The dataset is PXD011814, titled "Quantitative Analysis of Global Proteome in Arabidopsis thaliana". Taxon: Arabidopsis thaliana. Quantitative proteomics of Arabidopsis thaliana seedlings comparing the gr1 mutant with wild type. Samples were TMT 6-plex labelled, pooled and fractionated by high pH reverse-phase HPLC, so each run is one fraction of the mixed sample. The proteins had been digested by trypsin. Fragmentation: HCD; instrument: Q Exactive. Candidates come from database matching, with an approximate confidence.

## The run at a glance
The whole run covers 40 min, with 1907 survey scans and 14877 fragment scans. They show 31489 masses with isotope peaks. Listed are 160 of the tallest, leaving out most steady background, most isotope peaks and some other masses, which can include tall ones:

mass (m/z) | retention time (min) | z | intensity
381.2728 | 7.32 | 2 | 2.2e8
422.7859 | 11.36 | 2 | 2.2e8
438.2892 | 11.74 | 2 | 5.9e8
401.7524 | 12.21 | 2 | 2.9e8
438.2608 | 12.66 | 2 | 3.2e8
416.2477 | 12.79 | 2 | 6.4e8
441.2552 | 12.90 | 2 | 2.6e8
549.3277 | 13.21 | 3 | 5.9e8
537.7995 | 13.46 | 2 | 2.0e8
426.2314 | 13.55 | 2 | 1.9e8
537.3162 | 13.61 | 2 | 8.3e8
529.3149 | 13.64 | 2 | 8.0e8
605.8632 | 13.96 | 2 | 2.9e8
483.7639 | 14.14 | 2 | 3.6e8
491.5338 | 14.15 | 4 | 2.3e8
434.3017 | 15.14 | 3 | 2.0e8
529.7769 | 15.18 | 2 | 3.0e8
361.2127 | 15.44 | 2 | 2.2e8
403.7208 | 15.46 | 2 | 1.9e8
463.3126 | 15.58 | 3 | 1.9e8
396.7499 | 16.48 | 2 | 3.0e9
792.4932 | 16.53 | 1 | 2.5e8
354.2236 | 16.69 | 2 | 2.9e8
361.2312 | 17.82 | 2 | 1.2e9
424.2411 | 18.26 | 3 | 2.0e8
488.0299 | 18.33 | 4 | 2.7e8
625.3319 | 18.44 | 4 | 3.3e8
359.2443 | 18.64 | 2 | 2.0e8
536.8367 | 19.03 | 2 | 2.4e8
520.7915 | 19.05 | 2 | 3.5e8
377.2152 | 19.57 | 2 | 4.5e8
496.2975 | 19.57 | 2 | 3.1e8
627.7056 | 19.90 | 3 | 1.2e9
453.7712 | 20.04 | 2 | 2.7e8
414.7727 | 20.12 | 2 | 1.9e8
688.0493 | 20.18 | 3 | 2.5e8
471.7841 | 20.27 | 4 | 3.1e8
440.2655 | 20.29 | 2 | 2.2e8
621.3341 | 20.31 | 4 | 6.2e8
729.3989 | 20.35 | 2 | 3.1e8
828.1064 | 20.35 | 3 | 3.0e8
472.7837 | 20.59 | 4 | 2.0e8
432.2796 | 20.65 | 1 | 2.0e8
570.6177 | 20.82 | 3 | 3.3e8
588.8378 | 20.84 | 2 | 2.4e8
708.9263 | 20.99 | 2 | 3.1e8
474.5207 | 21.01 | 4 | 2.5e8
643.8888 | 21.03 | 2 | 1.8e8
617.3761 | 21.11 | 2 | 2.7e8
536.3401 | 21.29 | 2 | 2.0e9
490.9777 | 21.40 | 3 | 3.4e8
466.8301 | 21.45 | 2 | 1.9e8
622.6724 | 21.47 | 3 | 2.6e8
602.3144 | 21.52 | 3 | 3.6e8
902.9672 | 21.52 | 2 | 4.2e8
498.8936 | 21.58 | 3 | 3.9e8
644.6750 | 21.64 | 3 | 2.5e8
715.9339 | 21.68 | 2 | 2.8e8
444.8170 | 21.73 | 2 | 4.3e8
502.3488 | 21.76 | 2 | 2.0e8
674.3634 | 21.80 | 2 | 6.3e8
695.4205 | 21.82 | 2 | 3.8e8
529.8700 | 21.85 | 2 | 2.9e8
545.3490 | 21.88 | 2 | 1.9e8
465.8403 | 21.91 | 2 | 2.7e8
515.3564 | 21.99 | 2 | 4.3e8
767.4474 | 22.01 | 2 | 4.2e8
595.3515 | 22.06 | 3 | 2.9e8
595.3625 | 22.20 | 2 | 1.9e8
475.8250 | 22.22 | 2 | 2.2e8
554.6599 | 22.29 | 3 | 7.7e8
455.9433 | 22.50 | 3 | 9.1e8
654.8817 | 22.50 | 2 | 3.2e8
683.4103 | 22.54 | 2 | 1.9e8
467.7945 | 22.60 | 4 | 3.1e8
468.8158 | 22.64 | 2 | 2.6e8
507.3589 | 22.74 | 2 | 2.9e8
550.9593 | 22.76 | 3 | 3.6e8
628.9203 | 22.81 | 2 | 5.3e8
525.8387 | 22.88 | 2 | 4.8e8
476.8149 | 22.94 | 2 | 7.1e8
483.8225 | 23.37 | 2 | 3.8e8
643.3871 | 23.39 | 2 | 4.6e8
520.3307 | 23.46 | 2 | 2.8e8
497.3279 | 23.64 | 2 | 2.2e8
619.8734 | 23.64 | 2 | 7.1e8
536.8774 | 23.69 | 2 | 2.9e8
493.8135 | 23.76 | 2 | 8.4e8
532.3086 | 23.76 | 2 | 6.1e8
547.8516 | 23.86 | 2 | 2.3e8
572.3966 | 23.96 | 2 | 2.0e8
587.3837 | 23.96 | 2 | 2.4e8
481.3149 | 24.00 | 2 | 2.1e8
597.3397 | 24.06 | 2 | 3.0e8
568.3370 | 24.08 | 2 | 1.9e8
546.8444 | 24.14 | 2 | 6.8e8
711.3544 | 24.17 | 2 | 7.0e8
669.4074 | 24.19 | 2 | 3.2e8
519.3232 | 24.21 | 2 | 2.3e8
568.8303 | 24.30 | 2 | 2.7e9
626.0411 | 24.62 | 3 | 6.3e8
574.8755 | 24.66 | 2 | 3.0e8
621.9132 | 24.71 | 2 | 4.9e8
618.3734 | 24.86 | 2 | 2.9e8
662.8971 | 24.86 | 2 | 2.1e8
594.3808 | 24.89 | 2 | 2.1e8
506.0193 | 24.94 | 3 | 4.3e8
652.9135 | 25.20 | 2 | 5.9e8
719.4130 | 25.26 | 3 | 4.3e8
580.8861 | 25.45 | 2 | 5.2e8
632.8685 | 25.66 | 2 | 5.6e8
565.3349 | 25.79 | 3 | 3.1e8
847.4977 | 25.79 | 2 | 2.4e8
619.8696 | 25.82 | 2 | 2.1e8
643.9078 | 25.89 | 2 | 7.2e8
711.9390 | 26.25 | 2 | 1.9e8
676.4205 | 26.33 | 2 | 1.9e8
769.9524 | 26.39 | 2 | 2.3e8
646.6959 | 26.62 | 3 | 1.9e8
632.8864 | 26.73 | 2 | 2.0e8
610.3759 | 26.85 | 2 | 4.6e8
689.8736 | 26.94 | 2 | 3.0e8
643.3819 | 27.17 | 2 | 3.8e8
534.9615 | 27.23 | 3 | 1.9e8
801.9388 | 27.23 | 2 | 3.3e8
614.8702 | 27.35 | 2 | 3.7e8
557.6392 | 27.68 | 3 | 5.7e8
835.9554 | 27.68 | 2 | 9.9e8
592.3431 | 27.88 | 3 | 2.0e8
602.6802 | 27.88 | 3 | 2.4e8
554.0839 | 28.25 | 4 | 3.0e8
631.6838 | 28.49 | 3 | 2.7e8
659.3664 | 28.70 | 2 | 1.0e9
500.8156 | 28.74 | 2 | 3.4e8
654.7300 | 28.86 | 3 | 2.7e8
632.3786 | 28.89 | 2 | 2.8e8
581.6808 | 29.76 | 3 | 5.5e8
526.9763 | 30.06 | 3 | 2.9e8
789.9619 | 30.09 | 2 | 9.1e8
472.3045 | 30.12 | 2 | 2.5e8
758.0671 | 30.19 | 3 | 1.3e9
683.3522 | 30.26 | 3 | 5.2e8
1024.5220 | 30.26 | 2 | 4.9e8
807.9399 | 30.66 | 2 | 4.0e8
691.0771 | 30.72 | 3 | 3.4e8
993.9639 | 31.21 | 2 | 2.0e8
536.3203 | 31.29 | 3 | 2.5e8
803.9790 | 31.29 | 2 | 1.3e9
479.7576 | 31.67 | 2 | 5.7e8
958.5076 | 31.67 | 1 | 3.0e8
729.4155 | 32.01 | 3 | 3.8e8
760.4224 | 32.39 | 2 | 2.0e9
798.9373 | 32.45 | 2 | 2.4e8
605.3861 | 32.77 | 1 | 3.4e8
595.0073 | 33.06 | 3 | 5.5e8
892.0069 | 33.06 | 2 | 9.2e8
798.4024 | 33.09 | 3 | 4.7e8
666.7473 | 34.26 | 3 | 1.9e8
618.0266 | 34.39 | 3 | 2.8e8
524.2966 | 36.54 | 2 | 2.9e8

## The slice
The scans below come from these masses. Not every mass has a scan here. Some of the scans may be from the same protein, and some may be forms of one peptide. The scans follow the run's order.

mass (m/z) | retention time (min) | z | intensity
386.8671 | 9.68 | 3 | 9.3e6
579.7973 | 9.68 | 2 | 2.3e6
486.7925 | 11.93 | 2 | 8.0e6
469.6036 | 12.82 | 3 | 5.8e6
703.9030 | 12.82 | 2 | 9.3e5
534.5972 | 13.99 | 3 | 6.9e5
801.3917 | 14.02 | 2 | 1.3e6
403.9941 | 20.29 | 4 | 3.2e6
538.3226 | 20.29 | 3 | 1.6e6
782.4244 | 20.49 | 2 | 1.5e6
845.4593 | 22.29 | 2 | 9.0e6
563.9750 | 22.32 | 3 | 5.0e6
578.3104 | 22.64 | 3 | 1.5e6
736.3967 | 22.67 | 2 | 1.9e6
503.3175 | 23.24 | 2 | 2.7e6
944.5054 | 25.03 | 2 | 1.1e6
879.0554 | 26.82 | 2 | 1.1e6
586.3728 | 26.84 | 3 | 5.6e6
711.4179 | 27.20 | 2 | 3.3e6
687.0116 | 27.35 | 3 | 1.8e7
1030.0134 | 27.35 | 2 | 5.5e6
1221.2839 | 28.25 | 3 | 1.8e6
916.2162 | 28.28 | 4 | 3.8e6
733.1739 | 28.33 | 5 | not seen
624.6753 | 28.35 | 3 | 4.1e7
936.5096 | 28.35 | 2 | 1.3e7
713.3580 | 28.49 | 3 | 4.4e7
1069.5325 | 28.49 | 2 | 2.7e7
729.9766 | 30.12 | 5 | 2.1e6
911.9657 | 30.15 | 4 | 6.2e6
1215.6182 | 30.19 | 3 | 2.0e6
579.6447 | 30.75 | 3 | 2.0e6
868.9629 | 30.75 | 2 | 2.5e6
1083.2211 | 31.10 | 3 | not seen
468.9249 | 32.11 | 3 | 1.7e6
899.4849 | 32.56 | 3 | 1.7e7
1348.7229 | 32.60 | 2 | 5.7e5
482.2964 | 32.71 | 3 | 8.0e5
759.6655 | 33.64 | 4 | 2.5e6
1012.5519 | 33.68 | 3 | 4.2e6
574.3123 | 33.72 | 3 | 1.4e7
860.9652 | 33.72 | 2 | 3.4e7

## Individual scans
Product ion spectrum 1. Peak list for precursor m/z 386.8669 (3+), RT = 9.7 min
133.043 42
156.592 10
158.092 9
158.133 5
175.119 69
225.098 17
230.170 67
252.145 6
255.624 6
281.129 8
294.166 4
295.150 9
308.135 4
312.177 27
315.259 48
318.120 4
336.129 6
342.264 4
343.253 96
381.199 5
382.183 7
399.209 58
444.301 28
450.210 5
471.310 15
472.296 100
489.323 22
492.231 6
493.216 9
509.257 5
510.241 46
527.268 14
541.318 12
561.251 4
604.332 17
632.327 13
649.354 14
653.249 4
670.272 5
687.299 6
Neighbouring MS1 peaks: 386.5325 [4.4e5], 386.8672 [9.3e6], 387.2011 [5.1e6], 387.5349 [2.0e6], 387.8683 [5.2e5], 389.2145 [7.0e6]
Candidates, best first: {"(+229.16)-IEC(+57.02)QSHR": "99%"}
Peaks accounted for:
C(cam) immonium: 133.043
y2^2: 156.592
y1-17: 158.092
y1: 175.119
int. SH: 225.098
whole tag: 230.170
y4-17^2: 255.624
y2-18: 294.166
y2-17: 295.150
y2: 312.177
a1: 315.259
b1: 343.253
y3-18: 381.199
y3-17: 382.183
y3: 399.209
a2: 444.301
b2: 472.296
y4-18: 509.257
y4-17: 510.241
y4: 527.268
a3: 604.332
b3: 632.327
y5-17: 670.272
y5: 687.299

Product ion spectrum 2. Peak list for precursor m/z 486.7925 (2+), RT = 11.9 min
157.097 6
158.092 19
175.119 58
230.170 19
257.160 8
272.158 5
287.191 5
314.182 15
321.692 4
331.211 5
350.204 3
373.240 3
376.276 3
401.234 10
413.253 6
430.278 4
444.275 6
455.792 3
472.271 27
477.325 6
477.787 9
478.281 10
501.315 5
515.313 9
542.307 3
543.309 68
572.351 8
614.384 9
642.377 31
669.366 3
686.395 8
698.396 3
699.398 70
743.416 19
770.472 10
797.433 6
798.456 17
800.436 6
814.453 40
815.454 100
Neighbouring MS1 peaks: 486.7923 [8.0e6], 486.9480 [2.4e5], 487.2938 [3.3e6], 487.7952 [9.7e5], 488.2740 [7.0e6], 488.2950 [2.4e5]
Candidates, best first: {"(+229.16)-GNAAVGVR": "99%"}
Peaks accounted for:
int. VG: 157.097
y1-17: 158.092
y1: 175.119
whole tag: 230.170
y2-17: 257.160
b1: 287.191
y3-17: 314.182
y3: 331.211
a2: 373.240
b2: 401.234
y4-17: 413.253
y4: 430.278
a3: 444.275
b3: 472.271
precursor-18^2: 477.787
precursor-17^2: 478.281
y5: 501.315
a4: 515.313
b4: 543.309
y6: 572.351
a5: 614.384
b5: 642.377
y7-17: 669.366
y7: 686.395
b6: 699.398

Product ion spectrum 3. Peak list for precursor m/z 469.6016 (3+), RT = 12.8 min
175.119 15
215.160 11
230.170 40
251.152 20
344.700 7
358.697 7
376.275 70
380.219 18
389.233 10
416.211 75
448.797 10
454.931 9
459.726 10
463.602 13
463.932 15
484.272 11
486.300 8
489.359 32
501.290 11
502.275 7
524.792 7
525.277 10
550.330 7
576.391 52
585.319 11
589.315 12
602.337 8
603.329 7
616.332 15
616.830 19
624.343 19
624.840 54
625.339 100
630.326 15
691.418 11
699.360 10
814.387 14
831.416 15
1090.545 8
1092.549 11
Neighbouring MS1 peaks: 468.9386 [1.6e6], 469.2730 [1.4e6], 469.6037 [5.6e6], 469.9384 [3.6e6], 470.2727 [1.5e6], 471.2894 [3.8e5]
Candidates, best first: {"(+229.16)-RDTNDSLK(+229.16)": "90%"}
Peaks accounted for:
whole tag: 230.170
b2^2: 251.152
b4^2: 358.697
y1: 376.275
b5^2: 416.211
b6^2: 459.726
precursor-18^3: 463.602
precursor-17^3: 463.932
b2-17: 484.272
y2: 489.359
y3: 576.391
b3-17: 585.319
y4: 691.418
b4-17: 699.360
b5-17: 814.387
b5: 831.416

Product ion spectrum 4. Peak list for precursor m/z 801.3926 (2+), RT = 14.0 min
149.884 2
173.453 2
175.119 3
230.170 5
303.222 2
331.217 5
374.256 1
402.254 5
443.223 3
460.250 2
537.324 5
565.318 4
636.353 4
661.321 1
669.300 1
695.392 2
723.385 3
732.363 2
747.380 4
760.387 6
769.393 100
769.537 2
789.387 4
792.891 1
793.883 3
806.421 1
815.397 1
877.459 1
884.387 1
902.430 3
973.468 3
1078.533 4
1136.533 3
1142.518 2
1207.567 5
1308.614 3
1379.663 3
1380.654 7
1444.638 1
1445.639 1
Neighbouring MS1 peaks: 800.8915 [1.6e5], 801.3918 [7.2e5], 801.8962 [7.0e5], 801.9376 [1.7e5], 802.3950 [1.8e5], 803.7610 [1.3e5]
Candidates, best first: {"(+229.16)-TAYASM(+15.99)ASNPTSR": "99%"}
Peaks accounted for:
y1: 175.119
whole tag: 230.170
a1: 303.222
b1: 331.217
a2: 374.256
b2: 402.254
y4-17: 443.223
y4: 460.250
a3: 537.324
b3: 565.318
b4: 636.353
y6: 661.321
a5: 695.392
b5: 723.385
y7: 732.363
precursor-64^2: 769.393
b6-64: 806.421
y8-64: 815.397
b7-64: 877.459
y9-64: 902.430
y10-64: 973.468
b9-64: 1078.533
y11-64: 1136.533
b9: 1142.518
y12-64: 1207.567

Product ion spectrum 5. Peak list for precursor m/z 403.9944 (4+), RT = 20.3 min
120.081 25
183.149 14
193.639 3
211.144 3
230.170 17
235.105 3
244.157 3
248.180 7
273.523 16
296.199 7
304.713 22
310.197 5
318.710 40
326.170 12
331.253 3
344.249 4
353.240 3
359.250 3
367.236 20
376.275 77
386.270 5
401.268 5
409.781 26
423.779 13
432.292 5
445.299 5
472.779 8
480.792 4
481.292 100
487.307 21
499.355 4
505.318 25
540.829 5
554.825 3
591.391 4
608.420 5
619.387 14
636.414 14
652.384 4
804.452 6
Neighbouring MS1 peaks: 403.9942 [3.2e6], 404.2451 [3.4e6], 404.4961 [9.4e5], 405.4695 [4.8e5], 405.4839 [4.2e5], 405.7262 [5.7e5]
Candidates, best first: {"(+229.16)-RLHPIDFEK(+229.16)": "99%"}
Peaks accounted for:
F immonium: 120.081
int. PI-28: 183.149
b1^2: 193.639
int. PI: 211.144
whole tag: 230.170
y2-18^2: 244.157
b3-17^2: 310.197
b3^2: 318.710
int. PID: 326.170
y1-17: 359.250
b4^2: 367.236
y1: 376.275
b1: 386.270
b5^2: 423.779
b6-17^2: 472.779
b6^2: 481.292
y2-18: 487.307
b2: 499.355
y2: 505.318
b7^2: 554.825
a3: 608.420
b3-17: 619.387
b3: 636.414
y3: 652.384

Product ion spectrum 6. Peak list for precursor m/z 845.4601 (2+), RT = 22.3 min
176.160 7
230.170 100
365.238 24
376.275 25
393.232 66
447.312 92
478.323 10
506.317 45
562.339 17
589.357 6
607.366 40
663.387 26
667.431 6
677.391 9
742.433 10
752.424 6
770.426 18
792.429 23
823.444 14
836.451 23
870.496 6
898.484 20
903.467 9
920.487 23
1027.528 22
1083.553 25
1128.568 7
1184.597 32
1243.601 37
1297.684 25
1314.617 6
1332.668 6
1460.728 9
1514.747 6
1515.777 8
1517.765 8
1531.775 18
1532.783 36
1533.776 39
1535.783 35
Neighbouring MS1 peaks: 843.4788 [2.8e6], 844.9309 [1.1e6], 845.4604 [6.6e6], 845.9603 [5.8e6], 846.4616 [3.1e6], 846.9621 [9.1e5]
Candidates, best first: {"(+229.16)-YLTYQETDAK(+229.16)": "99%"}
Peaks accounted for:
whole tag: 230.170
a1: 365.238
y1: 376.275
b1: 393.232
y2: 447.312
a2: 478.323
b2: 506.317
y3: 562.339
b3-18: 589.357
b3: 607.366
y4: 663.387
a4: 742.433
b4-18: 752.424
b4: 770.426
y5: 792.429
precursor-18^2: 836.451
a5: 870.496
b5: 898.484
y6-17: 903.467
y6: 920.487
b6: 1027.528
y7: 1083.553
b7: 1128.568
y8: 1184.597
b8: 1243.601
y9: 1297.684

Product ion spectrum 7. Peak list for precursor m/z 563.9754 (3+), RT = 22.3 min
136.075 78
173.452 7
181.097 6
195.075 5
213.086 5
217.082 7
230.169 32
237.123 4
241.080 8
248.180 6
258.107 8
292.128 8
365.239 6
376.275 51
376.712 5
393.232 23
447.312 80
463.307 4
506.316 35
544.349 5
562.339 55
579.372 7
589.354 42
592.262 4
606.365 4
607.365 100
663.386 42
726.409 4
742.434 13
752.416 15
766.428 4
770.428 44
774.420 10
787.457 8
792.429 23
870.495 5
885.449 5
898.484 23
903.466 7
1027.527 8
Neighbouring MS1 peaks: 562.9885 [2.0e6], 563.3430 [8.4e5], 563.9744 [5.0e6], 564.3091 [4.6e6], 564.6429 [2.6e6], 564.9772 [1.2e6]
Same neutral mass as scan 6, in a different charge state and at about the same time. Recurring here: that scan's b4, b5, b6, y1, y2, y3, y4 and y5.
Candidates, best first: {"(+229.16)-YLTYQETDAK(+229.16)": "99%"}
Peaks accounted for:
Y immonium: 136.075
int. TD: 217.082
whole tag: 230.169
int. QE: 258.107
int. YQ: 292.128
a1: 365.239
y1: 376.275
b1: 393.232
y2: 447.312
b2: 506.316
y3: 562.339
a3: 579.372
b3-18: 589.354
b3: 607.365
y4: 663.386
a4: 742.434
b4-18: 752.416
b4: 770.428
y5-18: 774.420
y5: 792.429
a5: 870.495
b5: 898.484
y6-17: 903.466
b6: 1027.527

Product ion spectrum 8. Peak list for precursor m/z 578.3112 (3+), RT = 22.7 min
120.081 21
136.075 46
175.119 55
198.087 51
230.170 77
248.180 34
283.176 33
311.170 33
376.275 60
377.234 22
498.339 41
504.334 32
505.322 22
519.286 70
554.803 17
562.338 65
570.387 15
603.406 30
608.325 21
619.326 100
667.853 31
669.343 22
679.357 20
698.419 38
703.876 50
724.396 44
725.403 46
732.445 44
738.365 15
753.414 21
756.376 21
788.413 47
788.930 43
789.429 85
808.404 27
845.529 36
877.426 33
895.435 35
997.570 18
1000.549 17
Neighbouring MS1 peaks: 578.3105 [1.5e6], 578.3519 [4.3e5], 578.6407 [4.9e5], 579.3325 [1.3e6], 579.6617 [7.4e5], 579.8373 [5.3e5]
Candidates, best first: {"(+229.16)-QSYAESIYGEK(+229.16)": "99%"}
Peaks accounted for:
Y immonium: 136.075
whole tag: 230.170
y1: 376.275
y2: 505.322
y3: 562.338
b3: 608.325
b4: 679.357
y4: 725.403
b5: 808.404
b6-18: 877.426
b6: 895.435

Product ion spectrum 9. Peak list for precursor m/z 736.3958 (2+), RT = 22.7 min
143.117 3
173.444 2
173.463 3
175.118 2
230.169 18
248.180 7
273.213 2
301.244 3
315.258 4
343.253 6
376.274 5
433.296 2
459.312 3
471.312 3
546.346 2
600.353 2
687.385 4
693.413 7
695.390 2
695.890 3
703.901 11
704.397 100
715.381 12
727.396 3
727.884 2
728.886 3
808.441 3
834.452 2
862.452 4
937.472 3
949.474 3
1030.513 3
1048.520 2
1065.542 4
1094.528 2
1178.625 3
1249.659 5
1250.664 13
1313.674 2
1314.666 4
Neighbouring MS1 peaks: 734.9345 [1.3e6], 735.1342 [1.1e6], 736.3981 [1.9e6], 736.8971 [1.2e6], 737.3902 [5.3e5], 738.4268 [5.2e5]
Candidates, best first: {"(+229.16)-LQEDFSM(+15.99)K(+229.16)": "99%"}
Peaks accounted for:
whole tag: 230.169
a1: 315.258
b1: 343.253
y1: 376.274
y2-64: 459.312
b2: 471.312
y3-64: 546.346
b3: 600.353
a4: 687.385
y4-64: 693.413
precursor-64^2: 704.397
b4: 715.381
precursor-18^2: 727.396
precursor-17^2: 727.884
y5-64: 808.441
a5: 834.452
b5: 862.452
b6: 949.474
y7-64: 1065.542

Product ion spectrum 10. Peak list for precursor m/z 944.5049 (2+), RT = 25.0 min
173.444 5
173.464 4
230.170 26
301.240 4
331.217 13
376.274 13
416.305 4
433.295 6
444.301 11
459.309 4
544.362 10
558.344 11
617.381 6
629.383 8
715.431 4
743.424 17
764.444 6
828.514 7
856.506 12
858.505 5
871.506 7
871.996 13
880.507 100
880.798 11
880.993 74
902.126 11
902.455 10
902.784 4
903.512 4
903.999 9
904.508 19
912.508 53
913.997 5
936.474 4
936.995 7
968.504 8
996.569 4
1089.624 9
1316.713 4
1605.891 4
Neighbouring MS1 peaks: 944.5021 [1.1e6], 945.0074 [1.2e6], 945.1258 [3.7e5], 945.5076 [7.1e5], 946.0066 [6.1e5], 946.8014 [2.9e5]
Candidates, best first: {"(+229.16)-TINANIGM(+15.99)FGTM(+15.99)K(+229.16)": "99%"}
Peaks accounted for:
whole tag: 230.170
b1: 331.217
y1: 376.274
a2: 416.305
b2: 444.301
y2-64: 459.309
b3: 558.344
y4-64: 617.381
b4: 629.383
a5: 715.431
b5: 743.424
y5-64: 764.444
a6: 828.514
b6: 856.506
precursor-64^2: 912.508
y7-64: 968.504
b8-64: 996.569

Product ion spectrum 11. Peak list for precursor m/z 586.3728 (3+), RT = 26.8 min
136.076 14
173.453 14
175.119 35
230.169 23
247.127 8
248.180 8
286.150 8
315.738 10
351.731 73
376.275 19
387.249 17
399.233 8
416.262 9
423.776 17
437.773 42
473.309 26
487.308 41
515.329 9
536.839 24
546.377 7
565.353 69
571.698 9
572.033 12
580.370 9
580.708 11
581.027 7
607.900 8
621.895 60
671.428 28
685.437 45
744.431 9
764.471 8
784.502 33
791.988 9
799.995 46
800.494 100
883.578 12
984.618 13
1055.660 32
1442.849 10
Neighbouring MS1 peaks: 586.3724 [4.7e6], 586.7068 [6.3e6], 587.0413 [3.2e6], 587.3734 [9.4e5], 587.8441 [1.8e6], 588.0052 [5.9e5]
Candidates, best first: {"(+229.16)-K(+229.16)DATVVGLVLQR": "99%"}
Peaks accounted for:
y1: 175.119
whole tag: 230.169
y2-17: 286.150
b2^2: 351.731
b3^2: 387.249
y3-17: 399.233
y3: 416.262
b4^2: 437.773
b5^2: 487.308
y4: 515.329
b6^2: 536.839
b7^2: 565.353
precursor-18^3: 580.370
precursor-18^3 iso1: 580.708
b8^2: 621.895
b9^2: 671.428
y6: 685.437
y7: 784.502
y8: 883.578
y9: 984.618
y10: 1055.660

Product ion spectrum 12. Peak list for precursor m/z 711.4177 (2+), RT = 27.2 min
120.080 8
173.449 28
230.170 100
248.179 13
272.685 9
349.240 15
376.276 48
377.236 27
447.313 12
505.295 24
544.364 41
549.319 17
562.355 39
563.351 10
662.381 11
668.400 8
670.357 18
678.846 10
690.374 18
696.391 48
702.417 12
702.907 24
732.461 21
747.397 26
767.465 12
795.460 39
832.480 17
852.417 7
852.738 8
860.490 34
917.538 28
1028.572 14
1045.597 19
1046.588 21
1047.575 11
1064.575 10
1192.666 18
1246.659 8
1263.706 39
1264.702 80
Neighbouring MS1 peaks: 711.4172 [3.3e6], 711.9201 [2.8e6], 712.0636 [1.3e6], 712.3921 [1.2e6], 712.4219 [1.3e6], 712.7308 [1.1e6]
Candidates, best first: {"(+229.16)-FQGQGIWK(+229.16)": "99%"}
Peaks accounted for:
F immonium: 120.080
whole tag: 230.170
a1: 349.240
y1: 376.276
b1: 377.236
b2: 505.295
y2: 562.355
a4: 662.381
b4: 690.374
precursor-18^2: 702.417
precursor-17^2: 702.907
y4: 732.461
b5: 747.397
a6: 832.480
b6: 860.490
y6: 917.538
y7: 1045.597

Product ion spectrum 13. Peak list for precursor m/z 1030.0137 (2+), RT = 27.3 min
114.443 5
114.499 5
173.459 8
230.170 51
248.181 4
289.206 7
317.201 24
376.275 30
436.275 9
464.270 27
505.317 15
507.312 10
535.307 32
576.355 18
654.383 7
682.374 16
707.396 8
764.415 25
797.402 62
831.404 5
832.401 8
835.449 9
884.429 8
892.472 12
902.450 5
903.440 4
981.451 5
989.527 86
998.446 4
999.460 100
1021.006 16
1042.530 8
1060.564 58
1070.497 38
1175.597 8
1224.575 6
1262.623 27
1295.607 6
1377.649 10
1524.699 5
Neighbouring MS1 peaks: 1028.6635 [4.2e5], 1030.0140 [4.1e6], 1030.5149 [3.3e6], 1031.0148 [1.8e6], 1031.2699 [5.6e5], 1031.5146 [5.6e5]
Candidates, best first: {"(+229.16)-SFAFDSDAPGAGMAEK(+229.16)": "99%"}
Peaks accounted for:
whole tag: 230.170
a1: 289.206
b1: 317.201
y1: 376.275
a2: 436.275
b2: 464.270
y2: 505.317
a3: 507.312
b3: 535.307
y3: 576.355
a4: 654.383
b4: 682.374
y4: 707.396
y5: 764.415
b5: 797.402
y6: 835.449
b6: 884.429
y7: 892.472
b7-18: 981.451
y8: 989.527
b7: 999.460
precursor-18^2: 1021.006
y9: 1060.564
b8: 1070.497
y10: 1175.597
b10: 1224.575
y11: 1262.623
b11: 1295.607
y12: 1377.649

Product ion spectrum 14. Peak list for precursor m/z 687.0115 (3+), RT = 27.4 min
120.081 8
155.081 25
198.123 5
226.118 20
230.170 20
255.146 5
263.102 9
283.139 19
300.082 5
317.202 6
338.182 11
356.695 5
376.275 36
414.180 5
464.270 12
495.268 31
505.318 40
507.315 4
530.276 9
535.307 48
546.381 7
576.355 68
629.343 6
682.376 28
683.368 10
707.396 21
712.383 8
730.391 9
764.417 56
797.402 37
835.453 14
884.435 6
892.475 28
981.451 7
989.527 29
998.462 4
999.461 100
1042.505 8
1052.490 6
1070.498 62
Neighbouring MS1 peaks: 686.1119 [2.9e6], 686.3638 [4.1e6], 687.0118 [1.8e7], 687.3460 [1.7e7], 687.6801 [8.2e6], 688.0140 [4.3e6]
The same neutral mass as scan 13, at another charge and at about the same time. Recurring here: scan 13's y1, y2, y3, y4, y5, y6, y7 and y8.
Candidates, best first: {"(+229.16)-SFAFDSDAPGAGMAEK(+229.16)": "99%"}
Peaks accounted for:
F immonium: 120.081
int. PG: 155.081
int. APG: 226.118
whole tag: 230.170
int. FD: 263.102
int. PGAG: 283.139
b1: 317.202
y1: 376.275
int. PGAGM: 414.180
b2: 464.270
y8^2: 495.268
y2: 505.318
a3: 507.315
b3: 535.307
y3: 576.355
b4: 682.376
y4: 707.396
y5: 764.417
b5: 797.402
y6: 835.453
b6: 884.435
y7: 892.475
b7-18: 981.451
y8: 989.527
b7: 999.461
a8: 1042.505
b8-18: 1052.490
b8: 1070.498

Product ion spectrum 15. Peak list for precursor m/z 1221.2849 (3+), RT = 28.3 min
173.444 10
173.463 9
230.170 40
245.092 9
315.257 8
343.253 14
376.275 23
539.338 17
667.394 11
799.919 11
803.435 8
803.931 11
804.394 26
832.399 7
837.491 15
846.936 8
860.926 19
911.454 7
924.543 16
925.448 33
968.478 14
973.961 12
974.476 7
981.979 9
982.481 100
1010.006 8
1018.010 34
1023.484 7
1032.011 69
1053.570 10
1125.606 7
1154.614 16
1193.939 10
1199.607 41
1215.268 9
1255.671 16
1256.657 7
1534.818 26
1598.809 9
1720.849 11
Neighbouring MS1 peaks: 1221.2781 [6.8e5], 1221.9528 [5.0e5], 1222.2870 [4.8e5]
Candidates, best first: {"(+229.16)-LC(+57.02)EAEC(+57.02)EK(+229.16)ELENVPM(+15.99)VTTESGLQYK(+229.16) at M+1": "98%"}
Peaks accounted for:
whole tag: 230.170
int. PM(+15.99): 245.092
a1: 315.257
b1: 343.253
y1: 376.275
y2: 539.338
y3: 667.394
y12^2: 799.919
b9^2: 804.394
b5: 832.399
y5: 837.491
b10^2: 860.926
y6: 924.543
b11^2: 925.448
b12-17^2: 973.961
b12^2: 982.481
b13-17^2: 1023.484
b13^2: 1032.011
y7: 1053.570
y8: 1154.614
precursor-64^3: 1199.607
precursor-17^3: 1215.268
y9: 1255.671
y12-64: 1534.818
y12: 1598.809
b10: 1720.849

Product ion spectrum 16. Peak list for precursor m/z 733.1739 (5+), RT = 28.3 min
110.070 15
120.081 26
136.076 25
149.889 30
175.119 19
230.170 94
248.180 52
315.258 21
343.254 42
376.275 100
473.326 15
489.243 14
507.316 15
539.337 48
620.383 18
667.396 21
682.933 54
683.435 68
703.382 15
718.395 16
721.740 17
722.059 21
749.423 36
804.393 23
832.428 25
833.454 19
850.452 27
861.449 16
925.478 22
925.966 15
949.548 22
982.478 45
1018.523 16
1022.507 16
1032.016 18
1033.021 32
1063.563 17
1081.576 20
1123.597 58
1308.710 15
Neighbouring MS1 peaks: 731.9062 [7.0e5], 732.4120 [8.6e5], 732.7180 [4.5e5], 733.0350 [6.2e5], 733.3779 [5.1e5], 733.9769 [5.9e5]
Candidates, best first: {"(+229.16)-LC(+57.02)EAEC(+57.02)EK(+229.16)ELENVPM(+15.99)VTTESGLQYK(+229.16) at M+1": "90%"}
Peaks accounted for:
Y immonium: 136.076
whole tag: 230.170
a1: 315.258
b1: 343.254
y1: 376.275
y2: 539.337
y3: 667.396
b9^2: 804.393
b12^2: 982.478
y16-18^2: 1018.523
b13^2: 1032.016

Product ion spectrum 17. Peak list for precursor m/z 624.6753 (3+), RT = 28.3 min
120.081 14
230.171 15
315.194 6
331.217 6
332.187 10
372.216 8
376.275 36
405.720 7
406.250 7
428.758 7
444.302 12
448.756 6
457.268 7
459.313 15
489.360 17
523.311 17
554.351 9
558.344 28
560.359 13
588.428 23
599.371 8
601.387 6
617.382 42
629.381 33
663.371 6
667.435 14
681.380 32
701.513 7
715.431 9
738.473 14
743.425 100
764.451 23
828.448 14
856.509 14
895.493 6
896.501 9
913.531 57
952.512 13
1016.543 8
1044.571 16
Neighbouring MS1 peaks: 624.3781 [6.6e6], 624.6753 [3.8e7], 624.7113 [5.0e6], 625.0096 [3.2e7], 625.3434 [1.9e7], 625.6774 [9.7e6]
Against scan 10, the neutral mass is about 15.99 Da lighter. Recurring here: scan 10's b1, b2, b3, b4, b5, b6 and y1.
Candidates, best first: {"(+229.16)-TINANIGMFGTM(+15.99)K(+229.16)": "99%"}
Peaks accounted for:
F immonium: 120.081
whole tag: 230.171
b1: 331.217
y4-18^2: 332.187
y1: 376.275
y5-18^2: 405.720
b2: 444.302
y2-64: 459.313
y2: 523.311
b3: 558.344
y3-64: 560.359
a4: 601.387
y4-64: 617.382
b4: 629.381
y4-18: 663.371
y4: 681.380
a5: 715.431
b5: 743.425
y5-64: 764.451
y5: 828.448
b6: 856.509
y6-64: 895.493
b7-17: 896.501
b7: 913.531
y7-64: 952.512
b8: 1044.571

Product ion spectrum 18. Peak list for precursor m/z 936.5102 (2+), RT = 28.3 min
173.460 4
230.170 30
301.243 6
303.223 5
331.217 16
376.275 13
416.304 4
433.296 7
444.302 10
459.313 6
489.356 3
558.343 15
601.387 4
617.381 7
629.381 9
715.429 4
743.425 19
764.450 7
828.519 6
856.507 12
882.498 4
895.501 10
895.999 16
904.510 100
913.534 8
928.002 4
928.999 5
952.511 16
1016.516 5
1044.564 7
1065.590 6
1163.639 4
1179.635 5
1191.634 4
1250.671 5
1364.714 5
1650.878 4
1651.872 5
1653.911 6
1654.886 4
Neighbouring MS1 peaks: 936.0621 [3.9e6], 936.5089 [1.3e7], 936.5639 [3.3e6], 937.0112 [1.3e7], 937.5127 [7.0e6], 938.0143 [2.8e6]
The same neutral mass as scan 17, at another charge and at about the same time. The peaks in common include scan 17's b2, b3, b4, b5, b6, b7, b8 and y1.
Candidates, best first: {"(+229.16)-TINANIGMFGTM(+15.99)K(+229.16)": "98%"}
Peaks accounted for:
whole tag: 230.170
a1: 303.223
b1: 331.217
y1: 376.275
a2: 416.304
b2: 444.302
y2-64: 459.313
b3: 558.343
a4: 601.387
y4-64: 617.381
b4: 629.381
a5: 715.429
b5: 743.425
y5-64: 764.450
b6: 856.507
precursor-64^2: 904.510
b7: 913.534
precursor-17^2: 928.002
y7-64: 952.511
y7: 1016.516
b8: 1044.564
y8-64: 1065.590
a9: 1163.639
y9-64: 1179.635
b9: 1191.634
y10-64: 1250.671
y11-64: 1364.714

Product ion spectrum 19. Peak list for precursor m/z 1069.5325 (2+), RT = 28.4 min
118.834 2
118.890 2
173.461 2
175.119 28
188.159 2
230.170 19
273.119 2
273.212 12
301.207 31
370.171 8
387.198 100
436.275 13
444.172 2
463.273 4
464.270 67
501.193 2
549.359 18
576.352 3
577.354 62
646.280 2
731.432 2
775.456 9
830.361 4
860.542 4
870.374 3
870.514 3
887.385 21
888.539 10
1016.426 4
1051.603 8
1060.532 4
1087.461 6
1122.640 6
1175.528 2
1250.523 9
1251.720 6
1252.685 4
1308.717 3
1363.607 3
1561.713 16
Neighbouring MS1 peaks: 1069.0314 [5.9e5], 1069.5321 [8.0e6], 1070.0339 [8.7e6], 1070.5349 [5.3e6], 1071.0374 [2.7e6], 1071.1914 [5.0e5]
Candidates, best first: {"(+229.16)-AYLPTLYAEGPSGSDPDR": "99%"}
Peaks accounted for:
y1: 175.119
whole tag: 230.170
y2-17: 273.119
a1: 273.212
b1: 301.207
y3-17: 370.171
y3: 387.198
a2: 436.275
int. PSGSD: 444.172
b2: 464.270
a3: 549.359
b3: 577.354
y6: 646.280
b5: 775.456
y8: 830.361
a6: 860.542
y9: 887.385
b6: 888.539
y10: 1016.426
b7: 1051.603
precursor-18^2: 1060.532
y11: 1087.461
b8: 1122.640
y12: 1250.523
y13: 1363.607
y15: 1561.713

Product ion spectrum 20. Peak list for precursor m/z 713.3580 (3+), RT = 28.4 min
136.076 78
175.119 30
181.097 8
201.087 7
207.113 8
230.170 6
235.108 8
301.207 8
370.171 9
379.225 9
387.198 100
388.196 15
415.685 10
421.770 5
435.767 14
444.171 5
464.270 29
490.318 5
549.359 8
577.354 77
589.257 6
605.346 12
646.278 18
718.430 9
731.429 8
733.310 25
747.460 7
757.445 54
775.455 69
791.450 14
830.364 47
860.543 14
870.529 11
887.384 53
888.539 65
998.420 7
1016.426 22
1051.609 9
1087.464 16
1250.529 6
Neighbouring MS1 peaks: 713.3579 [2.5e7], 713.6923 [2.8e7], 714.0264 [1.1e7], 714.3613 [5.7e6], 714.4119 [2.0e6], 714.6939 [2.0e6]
Same neutral mass as scan 19, at another charge and at about the same time. Shared peaks include scan 19's y1, y3, y6, y8, y9, y10, y11 and y12.
Candidates, best first: {"(+229.16)-AYLPTLYAEGPSGSDPDR": "99%"}
Peaks accounted for:
Y immonium: 136.076
y1: 175.119
int. AE: 201.087
int. YA-28: 207.113
whole tag: 230.170
int. YA: 235.108
b1: 301.207
y3-17: 370.171
y3: 387.198
y8^2: 415.685
int. PSGSD: 444.171
b2: 464.270
a3: 549.359
b3: 577.354
y5: 589.257
y6: 646.278
y7: 733.310
a5: 747.460
b5-18: 757.445
b5: 775.455
y8: 830.364
a6: 860.543
b6-18: 870.529
y9: 887.384
b6: 888.539
y10-18: 998.420
y10: 1016.426
b7: 1051.609
y11: 1087.464
y12: 1250.529

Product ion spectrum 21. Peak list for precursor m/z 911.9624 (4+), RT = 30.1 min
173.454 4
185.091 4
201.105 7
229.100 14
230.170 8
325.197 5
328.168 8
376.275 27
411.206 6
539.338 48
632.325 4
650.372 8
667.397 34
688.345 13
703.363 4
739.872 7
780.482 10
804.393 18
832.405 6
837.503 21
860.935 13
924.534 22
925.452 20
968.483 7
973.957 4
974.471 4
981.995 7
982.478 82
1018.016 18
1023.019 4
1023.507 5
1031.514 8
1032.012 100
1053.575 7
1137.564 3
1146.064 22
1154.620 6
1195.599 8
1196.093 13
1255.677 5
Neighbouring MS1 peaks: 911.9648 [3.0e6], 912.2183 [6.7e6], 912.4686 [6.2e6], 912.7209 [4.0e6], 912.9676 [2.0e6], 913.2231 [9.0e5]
Candidates, best first: {"(+229.16)-LC(+57.02)EAEC(+57.02)EK(+229.16)ELENVPMVTTESGLQYK(+229.16)": "99%"}
Peaks accounted for:
int. PM-28: 201.105
int. PM: 229.100
whole tag: 230.170
int. VPM: 328.168
y1: 376.275
y2: 539.338
b3: 632.325
y3-17: 650.372
y3: 667.397
b4: 703.363
b8^2: 739.872
y4: 780.482
b9^2: 804.393
b5: 832.405
y5: 837.503
b10^2: 860.935
y6: 924.534
b11^2: 925.452
b12-17^2: 973.957
b12^2: 982.478
b13-17^2: 1023.507
b13^2: 1032.012
y7: 1053.575
b15^2: 1146.064
y8: 1154.620
b16^2: 1195.599
b16^2 iso1: 1196.093
y9: 1255.677

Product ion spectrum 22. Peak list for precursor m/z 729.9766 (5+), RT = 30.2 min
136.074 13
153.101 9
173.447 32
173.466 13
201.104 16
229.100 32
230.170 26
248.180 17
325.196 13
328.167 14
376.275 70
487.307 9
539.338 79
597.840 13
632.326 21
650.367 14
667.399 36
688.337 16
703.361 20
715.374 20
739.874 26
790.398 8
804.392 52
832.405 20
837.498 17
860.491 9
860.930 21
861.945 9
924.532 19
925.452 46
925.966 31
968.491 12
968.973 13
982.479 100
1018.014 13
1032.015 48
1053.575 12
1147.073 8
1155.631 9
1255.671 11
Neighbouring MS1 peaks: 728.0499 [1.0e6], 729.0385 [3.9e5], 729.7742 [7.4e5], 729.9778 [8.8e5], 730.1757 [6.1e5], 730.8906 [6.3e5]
Candidates, best first: {"(+229.16)-LC(+57.02)EAEC(+57.02)EK(+229.16)ELENVPMVTTESGLQYK(+229.16) at M+1": "99%"}
Peaks accounted for:
Y immonium: 136.074
int. PM-28: 201.104
int. PM: 229.100
whole tag: 230.170
int. VPM: 328.167
y1: 376.275
int. EK(+229.16): 487.307
y2: 539.338
b3: 632.326
y3-17: 650.367
y3: 667.399
b4: 703.361
b8^2: 739.874
b9^2: 804.392
b5: 832.405
y5: 837.498
b10^2: 860.930
y6: 924.532
b11^2: 925.452
b12^2: 982.479
b13^2: 1032.015
y7: 1053.575
y9: 1255.671

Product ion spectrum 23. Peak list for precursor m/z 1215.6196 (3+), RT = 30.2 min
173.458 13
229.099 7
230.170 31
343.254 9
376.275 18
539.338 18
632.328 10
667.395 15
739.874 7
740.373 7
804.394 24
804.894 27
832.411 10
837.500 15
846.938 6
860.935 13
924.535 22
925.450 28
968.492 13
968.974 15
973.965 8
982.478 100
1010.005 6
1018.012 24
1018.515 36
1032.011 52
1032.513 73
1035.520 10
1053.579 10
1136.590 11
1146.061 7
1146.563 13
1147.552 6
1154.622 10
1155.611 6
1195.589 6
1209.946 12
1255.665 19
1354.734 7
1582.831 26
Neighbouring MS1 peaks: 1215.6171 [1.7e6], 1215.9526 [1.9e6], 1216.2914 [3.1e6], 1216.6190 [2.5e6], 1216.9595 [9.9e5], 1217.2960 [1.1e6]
Same neutral mass as scan 21, in a different charge state and at about the same time. Recurring here: that scan's y1, y2, y3, y5, y6, y7, y8 and y9.
Candidates, best first: {"(+229.16)-LC(+57.02)EAEC(+57.02)EK(+229.16)ELENVPMVTTESGLQYK(+229.16)": "99%"}
Peaks accounted for:
int. PM: 229.099
whole tag: 230.170
b1: 343.254
y1: 376.275
y2: 539.338
b3: 632.328
y3: 667.395
b8^2: 739.874
b8^2 iso1: 740.373
b9^2: 804.394
b9^2 iso1: 804.894
b5: 832.411
y5: 837.500
b10^2: 860.935
y6: 924.535
b11^2: 925.450
b12-17^2: 973.965
b12^2: 982.478
b13^2: 1032.011
b13^2 iso1: 1032.513
y7: 1053.579
b15^2: 1146.061
b15^2 iso1: 1146.563
y8: 1154.622
b16^2: 1195.589
precursor-17^3: 1209.946
y9: 1255.665
y10: 1354.734
y12: 1582.831

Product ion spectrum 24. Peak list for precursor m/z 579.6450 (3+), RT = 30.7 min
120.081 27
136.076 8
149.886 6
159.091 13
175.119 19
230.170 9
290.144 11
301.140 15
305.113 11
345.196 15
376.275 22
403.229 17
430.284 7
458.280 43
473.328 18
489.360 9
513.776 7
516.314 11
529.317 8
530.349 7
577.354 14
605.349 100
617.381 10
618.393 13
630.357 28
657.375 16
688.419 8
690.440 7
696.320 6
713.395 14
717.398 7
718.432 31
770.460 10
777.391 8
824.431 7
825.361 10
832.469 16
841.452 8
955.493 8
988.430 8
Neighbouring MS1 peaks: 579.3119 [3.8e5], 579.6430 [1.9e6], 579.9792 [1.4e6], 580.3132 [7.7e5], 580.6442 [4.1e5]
Candidates, best first: {"(+229.16)-DLFINQM(+15.99)NLLDR": "99%"}
Peaks accounted for:
F immonium: 120.081
y1: 175.119
whole tag: 230.170
y2: 290.144
b1: 345.196
y3: 403.229
a2: 430.284
b2: 458.280
y4: 516.314
a3: 577.354
b3: 605.349
y5: 630.357
a4: 690.440
y6-64: 713.395
b4: 718.432
y6: 777.391
b5: 832.469
y7-64: 841.452
y8-64: 955.493

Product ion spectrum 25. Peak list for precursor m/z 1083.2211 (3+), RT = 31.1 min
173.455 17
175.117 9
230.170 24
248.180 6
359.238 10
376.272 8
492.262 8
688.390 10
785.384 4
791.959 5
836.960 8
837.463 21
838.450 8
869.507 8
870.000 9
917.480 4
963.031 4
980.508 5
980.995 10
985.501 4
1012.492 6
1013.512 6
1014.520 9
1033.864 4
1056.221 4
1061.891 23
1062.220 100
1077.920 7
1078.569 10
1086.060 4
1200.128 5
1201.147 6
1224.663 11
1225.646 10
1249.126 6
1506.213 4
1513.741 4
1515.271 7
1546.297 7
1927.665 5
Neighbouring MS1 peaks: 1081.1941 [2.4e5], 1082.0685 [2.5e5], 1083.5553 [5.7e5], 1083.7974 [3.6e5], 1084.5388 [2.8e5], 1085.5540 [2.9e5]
Candidates, best first: {"(+229.16)-M(+15.99)EIDDSIGMSGEGVK(+229.16)PLPNDITDALR": "80%", "(+229.16)-MEIDDSIGM(+15.99)SGEGVK(+229.16)PLPNDITDALR": "5%"}
Peaks accounted for (top candidate):
y1: 175.117
whole tag: 230.170
y3: 359.238
y6: 688.390
b5-64: 785.384
y14^2: 869.507
y8: 917.480
b7-64: 985.501
b15^2: 1012.492
y9: 1014.520
precursor-64^3: 1061.891
y21^2: 1200.128
y11: 1224.663
y22-17^2: 1249.126

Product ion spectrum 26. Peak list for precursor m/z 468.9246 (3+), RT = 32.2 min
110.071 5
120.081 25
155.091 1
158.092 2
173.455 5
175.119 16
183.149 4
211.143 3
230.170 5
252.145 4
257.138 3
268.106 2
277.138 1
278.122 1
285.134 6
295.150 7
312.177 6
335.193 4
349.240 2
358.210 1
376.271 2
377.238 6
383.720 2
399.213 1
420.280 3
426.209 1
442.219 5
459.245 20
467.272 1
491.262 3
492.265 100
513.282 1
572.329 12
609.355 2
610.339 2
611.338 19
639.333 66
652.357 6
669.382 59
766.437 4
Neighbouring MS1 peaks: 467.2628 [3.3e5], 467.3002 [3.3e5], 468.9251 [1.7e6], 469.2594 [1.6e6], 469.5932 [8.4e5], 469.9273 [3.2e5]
Candidates, best first: {"(+229.16)-FDFPPIFHR": "99%"}
Peaks accounted for:
H immonium: 110.071
F immonium: 120.081
y1-17: 158.092
y1: 175.119
int. PI-28: 183.149
int. PI: 211.143
whole tag: 230.170
int. FH-28: 257.138
int. FH: 285.134
y2-17: 295.150
y2: 312.177
y5^2: 335.193
a1: 349.240
int. PIF: 358.210
b1: 377.238
y6^2: 383.720
y3-17: 442.219
y3: 459.245
b2: 492.265
y4: 572.329
a3: 611.338
b3: 639.333
y5-17: 652.357
y5: 669.382
y6: 766.437

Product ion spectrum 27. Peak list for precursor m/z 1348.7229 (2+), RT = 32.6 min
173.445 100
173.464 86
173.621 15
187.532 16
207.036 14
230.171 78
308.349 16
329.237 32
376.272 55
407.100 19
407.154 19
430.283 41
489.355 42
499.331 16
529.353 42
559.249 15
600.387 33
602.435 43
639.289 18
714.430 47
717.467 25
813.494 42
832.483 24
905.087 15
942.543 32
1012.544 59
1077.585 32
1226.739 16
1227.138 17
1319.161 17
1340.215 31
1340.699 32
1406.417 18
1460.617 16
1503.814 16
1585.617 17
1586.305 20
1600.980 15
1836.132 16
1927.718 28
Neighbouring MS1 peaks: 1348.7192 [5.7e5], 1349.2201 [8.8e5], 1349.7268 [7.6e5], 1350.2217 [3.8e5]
Candidates, best first: {"(+229.16)-VTVANVESGGEFTVSSADDILK(+229.16)": "99%"}
Peaks accounted for:
whole tag: 230.171
b1: 329.237
y1: 376.272
b2: 430.283
y2: 489.355
b3: 529.353
b4: 600.387
y3: 602.435
b5: 714.430
y4: 717.467
b6: 813.494
y5: 832.483
b7: 942.543
b8-17: 1012.544
y8: 1077.585
precursor-17^2: 1340.215

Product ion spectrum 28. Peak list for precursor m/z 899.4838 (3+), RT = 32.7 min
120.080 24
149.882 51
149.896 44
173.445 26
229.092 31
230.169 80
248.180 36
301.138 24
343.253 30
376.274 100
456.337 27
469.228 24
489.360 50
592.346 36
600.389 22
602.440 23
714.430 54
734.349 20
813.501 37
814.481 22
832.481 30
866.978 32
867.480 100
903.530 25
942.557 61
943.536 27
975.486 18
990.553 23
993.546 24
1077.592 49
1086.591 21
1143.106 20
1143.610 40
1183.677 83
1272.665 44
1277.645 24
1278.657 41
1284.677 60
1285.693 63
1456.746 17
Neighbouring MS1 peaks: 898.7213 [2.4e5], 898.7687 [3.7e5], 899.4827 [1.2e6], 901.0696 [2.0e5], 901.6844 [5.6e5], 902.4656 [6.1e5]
The same neutral mass as scan 27, at another charge and at about the same time. Recurring here: scan 27's b4, b5, b6, y1, y2, y3, y5 and y8.
Candidates, best first: {"(+229.16)-VTVANVESGGEFTVSSADDILK(+229.16)": "99%"}
Peaks accounted for:
F immonium: 120.080
whole tag: 230.169
y1: 376.274
y2: 489.360
b4: 600.389
y3: 602.440
b5: 714.430
b6: 813.501
y5-18: 814.481
y5: 832.481
y6: 903.530
y7: 990.553
y8: 1077.592
b9: 1086.591
b10: 1143.610
b11: 1272.665

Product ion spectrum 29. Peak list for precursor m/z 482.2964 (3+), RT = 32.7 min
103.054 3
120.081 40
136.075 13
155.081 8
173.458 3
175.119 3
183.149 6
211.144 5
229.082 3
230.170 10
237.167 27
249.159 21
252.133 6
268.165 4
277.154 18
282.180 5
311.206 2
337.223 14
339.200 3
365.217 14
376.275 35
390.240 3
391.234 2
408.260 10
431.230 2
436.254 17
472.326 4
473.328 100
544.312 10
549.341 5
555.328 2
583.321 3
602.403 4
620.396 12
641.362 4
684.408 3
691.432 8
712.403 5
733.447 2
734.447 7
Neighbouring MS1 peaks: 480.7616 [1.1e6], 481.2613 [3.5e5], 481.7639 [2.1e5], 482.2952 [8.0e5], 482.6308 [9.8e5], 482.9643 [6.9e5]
Candidates, best first: {"LYIPGPLAFPK(+229.16)": "99%"}
Peaks accounted for:
F immonium: 120.081
Y immonium: 136.075
int. PG: 155.081
int. IP-28: 183.149
int. IP: 211.144
whole tag: 230.170
y2^2: 237.167
a2: 249.159
int. PGP: 252.133
int. IPG: 268.165
b2: 277.154
int. PLA: 282.180
int. GPLA: 339.200
int. IPGP: 365.217
y1: 376.275
b3: 390.240
int. YIPG: 431.230
int. PGPLA: 436.254
y2: 473.328
b5: 544.312
int. PGPLAF: 583.321
y3: 620.396
b6: 641.362
y4: 691.432

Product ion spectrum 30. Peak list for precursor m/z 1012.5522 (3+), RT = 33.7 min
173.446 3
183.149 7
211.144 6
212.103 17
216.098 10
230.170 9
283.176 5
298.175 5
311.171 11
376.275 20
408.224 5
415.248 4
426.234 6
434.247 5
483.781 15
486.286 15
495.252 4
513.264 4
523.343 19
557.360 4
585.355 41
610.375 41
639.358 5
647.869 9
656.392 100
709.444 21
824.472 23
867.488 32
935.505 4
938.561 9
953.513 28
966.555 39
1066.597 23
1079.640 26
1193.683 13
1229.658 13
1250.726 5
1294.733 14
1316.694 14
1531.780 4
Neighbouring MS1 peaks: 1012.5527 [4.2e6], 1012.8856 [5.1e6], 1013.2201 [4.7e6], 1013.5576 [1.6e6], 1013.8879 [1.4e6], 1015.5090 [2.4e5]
Candidates, best first: {"(+229.16)-ANAVAPNVINTPLSQSYLEDVSFK(+229.16)": "99%"}
Peaks accounted for:
int. PL-28: 183.149
int. PL: 211.144
int. PN: 212.103
int. NT: 216.098
whole tag: 230.170
int. PLS: 298.175
int. PNV: 311.171
y1: 376.275
b2: 415.248
int. INTP: 426.234
b3: 486.286
int. PLSQS: 513.264
y2: 523.343
a4: 557.360
b4: 585.355
y3: 610.375
b5: 656.392
y4: 709.444
y5: 824.472
b7: 867.488
y6-18: 935.505
a8: 938.561
y6: 953.513
b8: 966.555
y7: 1066.597
b9: 1079.640
b10: 1193.683
y8: 1229.658
b11: 1294.733
y9: 1316.694
y11: 1531.780

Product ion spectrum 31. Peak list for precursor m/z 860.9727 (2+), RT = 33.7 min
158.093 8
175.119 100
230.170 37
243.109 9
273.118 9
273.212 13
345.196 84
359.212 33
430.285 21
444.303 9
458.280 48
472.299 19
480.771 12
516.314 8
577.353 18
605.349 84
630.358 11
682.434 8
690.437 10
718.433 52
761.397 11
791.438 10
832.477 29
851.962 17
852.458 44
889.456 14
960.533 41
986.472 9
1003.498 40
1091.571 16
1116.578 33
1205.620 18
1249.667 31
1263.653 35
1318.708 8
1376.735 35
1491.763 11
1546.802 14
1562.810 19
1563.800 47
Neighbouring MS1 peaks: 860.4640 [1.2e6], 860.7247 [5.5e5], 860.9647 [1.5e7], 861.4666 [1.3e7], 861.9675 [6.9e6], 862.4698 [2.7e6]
Compared with scan 24, the neutral mass is about 15.98 Da lighter. Shared peaks include that scan's b1, b2, b3, b4, b5, y1, y4 and y5. Moved by the same mass: that scan's y6 to 761.397.
Candidates, best first: {"(+229.16)-DLFINQMNLLDR": "90%"}
Peaks accounted for:
y1-17: 158.093
y1: 175.119
whole tag: 230.170
int. NQ: 243.109
y2-17: 273.118
b1: 345.196
a2: 430.285
b2: 458.280
y4: 516.314
a3: 577.353
b3: 605.349
y5: 630.358
a4: 690.437
b4: 718.433
y6: 761.397
b5: 832.477
precursor-18^2: 851.962
precursor-17^2: 852.458
y7: 889.456
b6: 960.533
y8-17: 986.472
y8: 1003.498
b7: 1091.571
y9: 1116.578
b8: 1205.620
y10: 1263.653
b9: 1318.708
y11: 1376.735
b11: 1546.802

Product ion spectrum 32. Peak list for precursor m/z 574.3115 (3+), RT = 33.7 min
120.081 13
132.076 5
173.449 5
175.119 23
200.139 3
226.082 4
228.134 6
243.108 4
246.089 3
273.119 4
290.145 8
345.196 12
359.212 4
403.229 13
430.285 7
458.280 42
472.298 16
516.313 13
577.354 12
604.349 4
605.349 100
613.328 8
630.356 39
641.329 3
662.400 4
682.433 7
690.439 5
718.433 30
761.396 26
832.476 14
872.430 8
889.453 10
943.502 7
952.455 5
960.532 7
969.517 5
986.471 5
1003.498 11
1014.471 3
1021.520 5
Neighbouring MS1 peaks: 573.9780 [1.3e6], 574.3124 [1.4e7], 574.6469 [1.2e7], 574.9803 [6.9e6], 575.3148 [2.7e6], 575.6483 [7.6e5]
Same neutral mass as scan 31, in a different charge state and at about the same time. The peaks in common include that scan's b5, b6, y1, y4, y5, y6, y7 and y8.
Candidates, best first: {"(+229.16)-DLFINQMNLLDR": "99%"}
Peaks accounted for:
F immonium: 120.081
y1: 175.119
int. IN-28: 200.139
int. IN: 228.134
int. NQ: 243.108
int. MN: 246.089
y2-17: 273.119
y2: 290.145
b1: 345.196
y3: 403.229
a2: 430.285
b2: 458.280
y4: 516.313
a3: 577.354
b3: 605.349
y5-17: 613.328
y5: 630.356
a4: 690.439
b4: 718.433
y6: 761.396
b5: 832.476
y7-17: 872.430
y7: 889.453
b6-17: 943.502
b6: 960.532
y8-17: 986.471
y8: 1003.498

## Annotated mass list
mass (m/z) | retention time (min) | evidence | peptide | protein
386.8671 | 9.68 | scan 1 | (+229.16)-IEC(+57.02)QSHR | PAD1 (or a close relative)
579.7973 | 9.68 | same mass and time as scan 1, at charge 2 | (+229.16)-IEC(+57.02)QSHR | PAD1 (or a close relative)
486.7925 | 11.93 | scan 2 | (+229.16)-GNAAVGVR | PAD1 (or a close relative)
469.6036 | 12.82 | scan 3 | (+229.16)-RDTNDSLK(+229.16) | CHLH
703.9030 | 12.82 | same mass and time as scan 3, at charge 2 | (+229.16)-RDTNDSLK(+229.16) | CHLH
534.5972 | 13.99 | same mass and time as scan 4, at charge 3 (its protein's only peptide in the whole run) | (+229.16)-TAYASM(+15.99)ASNPTSR | ChiC (rests on one peptide)
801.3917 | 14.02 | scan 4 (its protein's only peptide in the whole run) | (+229.16)-TAYASM(+15.99)ASNPTSR | ChiC (rests on one peptide)
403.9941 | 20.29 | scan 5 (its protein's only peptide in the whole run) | (+229.16)-RLHPIDFEK(+229.16) | HEME1 (rests on one peptide)
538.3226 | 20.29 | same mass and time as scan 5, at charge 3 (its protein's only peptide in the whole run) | (+229.16)-RLHPIDFEK(+229.16) | HEME1 (rests on one peptide)
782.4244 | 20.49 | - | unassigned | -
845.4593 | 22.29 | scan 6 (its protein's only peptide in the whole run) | (+229.16)-YLTYQETDAK(+229.16) | MATH domain-containing protein (A0A178VE46) (rests on one peptide)
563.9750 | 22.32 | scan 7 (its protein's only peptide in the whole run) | (+229.16)-YLTYQETDAK(+229.16) | MATH domain-containing protein (A0A178VE46) (rests on one peptide)
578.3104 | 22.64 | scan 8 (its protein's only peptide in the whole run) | (+229.16)-QSYAESIYGEK(+229.16) | At5g62930 (rests on one peptide)
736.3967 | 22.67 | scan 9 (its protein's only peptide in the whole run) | (+229.16)-LQEDFSM(+15.99)K(+229.16) | UGT78D1 (rests on one peptide)
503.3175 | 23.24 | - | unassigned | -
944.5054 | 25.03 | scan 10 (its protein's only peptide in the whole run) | (+229.16)-TINANIGM(+15.99)FGTM(+15.99)K(+229.16) | atpF (rests on one peptide)
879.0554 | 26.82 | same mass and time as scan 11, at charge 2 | (+229.16)-K(+229.16)DATVVGLVLQR | CHLH
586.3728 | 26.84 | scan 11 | (+229.16)-K(+229.16)DATVVGLVLQR | CHLH
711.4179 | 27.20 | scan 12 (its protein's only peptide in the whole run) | (+229.16)-FQGQGIWK(+229.16) | NUDT2 (rests on one peptide)
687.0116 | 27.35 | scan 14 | (+229.16)-SFAFDSDAPGAGMAEK(+229.16) | CHLH
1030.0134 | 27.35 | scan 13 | (+229.16)-SFAFDSDAPGAGMAEK(+229.16) | CHLH
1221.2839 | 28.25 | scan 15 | (+229.16)-LC(+57.02)EAEC(+57.02)EK(+229.16)ELENVPM(+15.99)VTTESGLQYK(+229.16) at M+1 | FKBP16-3
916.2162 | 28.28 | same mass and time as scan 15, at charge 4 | (+229.16)-LC(+57.02)EAEC(+57.02)EK(+229.16)ELENVPM(+15.99)VTTESGLQYK(+229.16) at M+1 | FKBP16-3
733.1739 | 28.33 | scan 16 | (+229.16)-LC(+57.02)EAEC(+57.02)EK(+229.16)ELENVPM(+15.99)VTTESGLQYK(+229.16) at M+1 | FKBP16-3
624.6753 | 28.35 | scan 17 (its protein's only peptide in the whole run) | (+229.16)-TINANIGMFGTM(+15.99)K(+229.16) | atpF (rests on one peptide)
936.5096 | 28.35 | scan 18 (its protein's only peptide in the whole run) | (+229.16)-TINANIGMFGTM(+15.99)K(+229.16) | atpF (rests on one peptide)
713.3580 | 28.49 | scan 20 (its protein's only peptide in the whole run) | (+229.16)-AYLPTLYAEGPSGSDPDR | GLYK (rests on one peptide)
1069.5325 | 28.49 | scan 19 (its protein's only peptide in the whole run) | (+229.16)-AYLPTLYAEGPSGSDPDR | GLYK (rests on one peptide)
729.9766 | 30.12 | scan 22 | (+229.16)-LC(+57.02)EAEC(+57.02)EK(+229.16)ELENVPMVTTESGLQYK(+229.16) at M+1 | FKBP16-3
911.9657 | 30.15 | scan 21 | (+229.16)-LC(+57.02)EAEC(+57.02)EK(+229.16)ELENVPMVTTESGLQYK(+229.16) | FKBP16-3
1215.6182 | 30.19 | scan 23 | (+229.16)-LC(+57.02)EAEC(+57.02)EK(+229.16)ELENVPMVTTESGLQYK(+229.16) | FKBP16-3
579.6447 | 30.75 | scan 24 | (+229.16)-DLFINQM(+15.99)NLLDR | CHLH
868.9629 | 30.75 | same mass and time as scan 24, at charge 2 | (+229.16)-DLFINQM(+15.99)NLLDR | CHLH
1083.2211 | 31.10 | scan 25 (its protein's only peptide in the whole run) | (+229.16)-M(+15.99)EIDDSIGMSGEGVK(+229.16)PLPNDITDALR (site uncertain) | SDH5 (rests on one peptide)
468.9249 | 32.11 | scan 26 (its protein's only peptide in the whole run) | (+229.16)-FDFPPIFHR | PTAC10 (rests on one peptide)
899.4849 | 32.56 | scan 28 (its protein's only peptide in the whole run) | (+229.16)-VTVANVESGGEFTVSSADDILK(+229.16) | PRXIIB (rests on one peptide)
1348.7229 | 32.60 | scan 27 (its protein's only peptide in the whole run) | (+229.16)-VTVANVESGGEFTVSSADDILK(+229.16) | PRXIIB (rests on one peptide)
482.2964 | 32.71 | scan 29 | LYIPGPLAFPK(+229.16) | FKBP16-3
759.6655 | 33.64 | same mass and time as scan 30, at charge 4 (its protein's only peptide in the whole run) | (+229.16)-ANAVAPNVINTPLSQSYLEDVSFK(+229.16) | At2g29340 (rests on one peptide)
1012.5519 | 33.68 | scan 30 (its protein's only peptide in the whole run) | (+229.16)-ANAVAPNVINTPLSQSYLEDVSFK(+229.16) | At2g29340 (rests on one peptide)
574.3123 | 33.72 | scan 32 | (+229.16)-DLFINQMNLLDR | CHLH
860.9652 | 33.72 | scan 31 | (+229.16)-DLFINQMNLLDR | CHLH

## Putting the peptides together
- Scans 1 and 2: 2 peptides of Proteasome subunit alpha type-7-A (PAD1, P30186). These scans cover residues 30-37 and 90-96 of its 250 residues. Each could also come from a close relative.
- Scans 3, 11, 13, 14, 24, 31 and 32: 4 peptides of Magnesium-chelatase subunit ChlH, chloroplastic (CHLH, Q9FNB0). These scans cover residues 310-317, 319-330, 1092-1103 and 1178-1193 of its 1381 residues.
- Scans 15, 16, 21, 22, 23 and 29: 2 peptides of Peptidyl-prolyl cis-trans isomerase FKBP16-3, chloroplastic (FKBP16-3, O22870). These scans cover residues 87-111 and 179-189 of its 223 residues.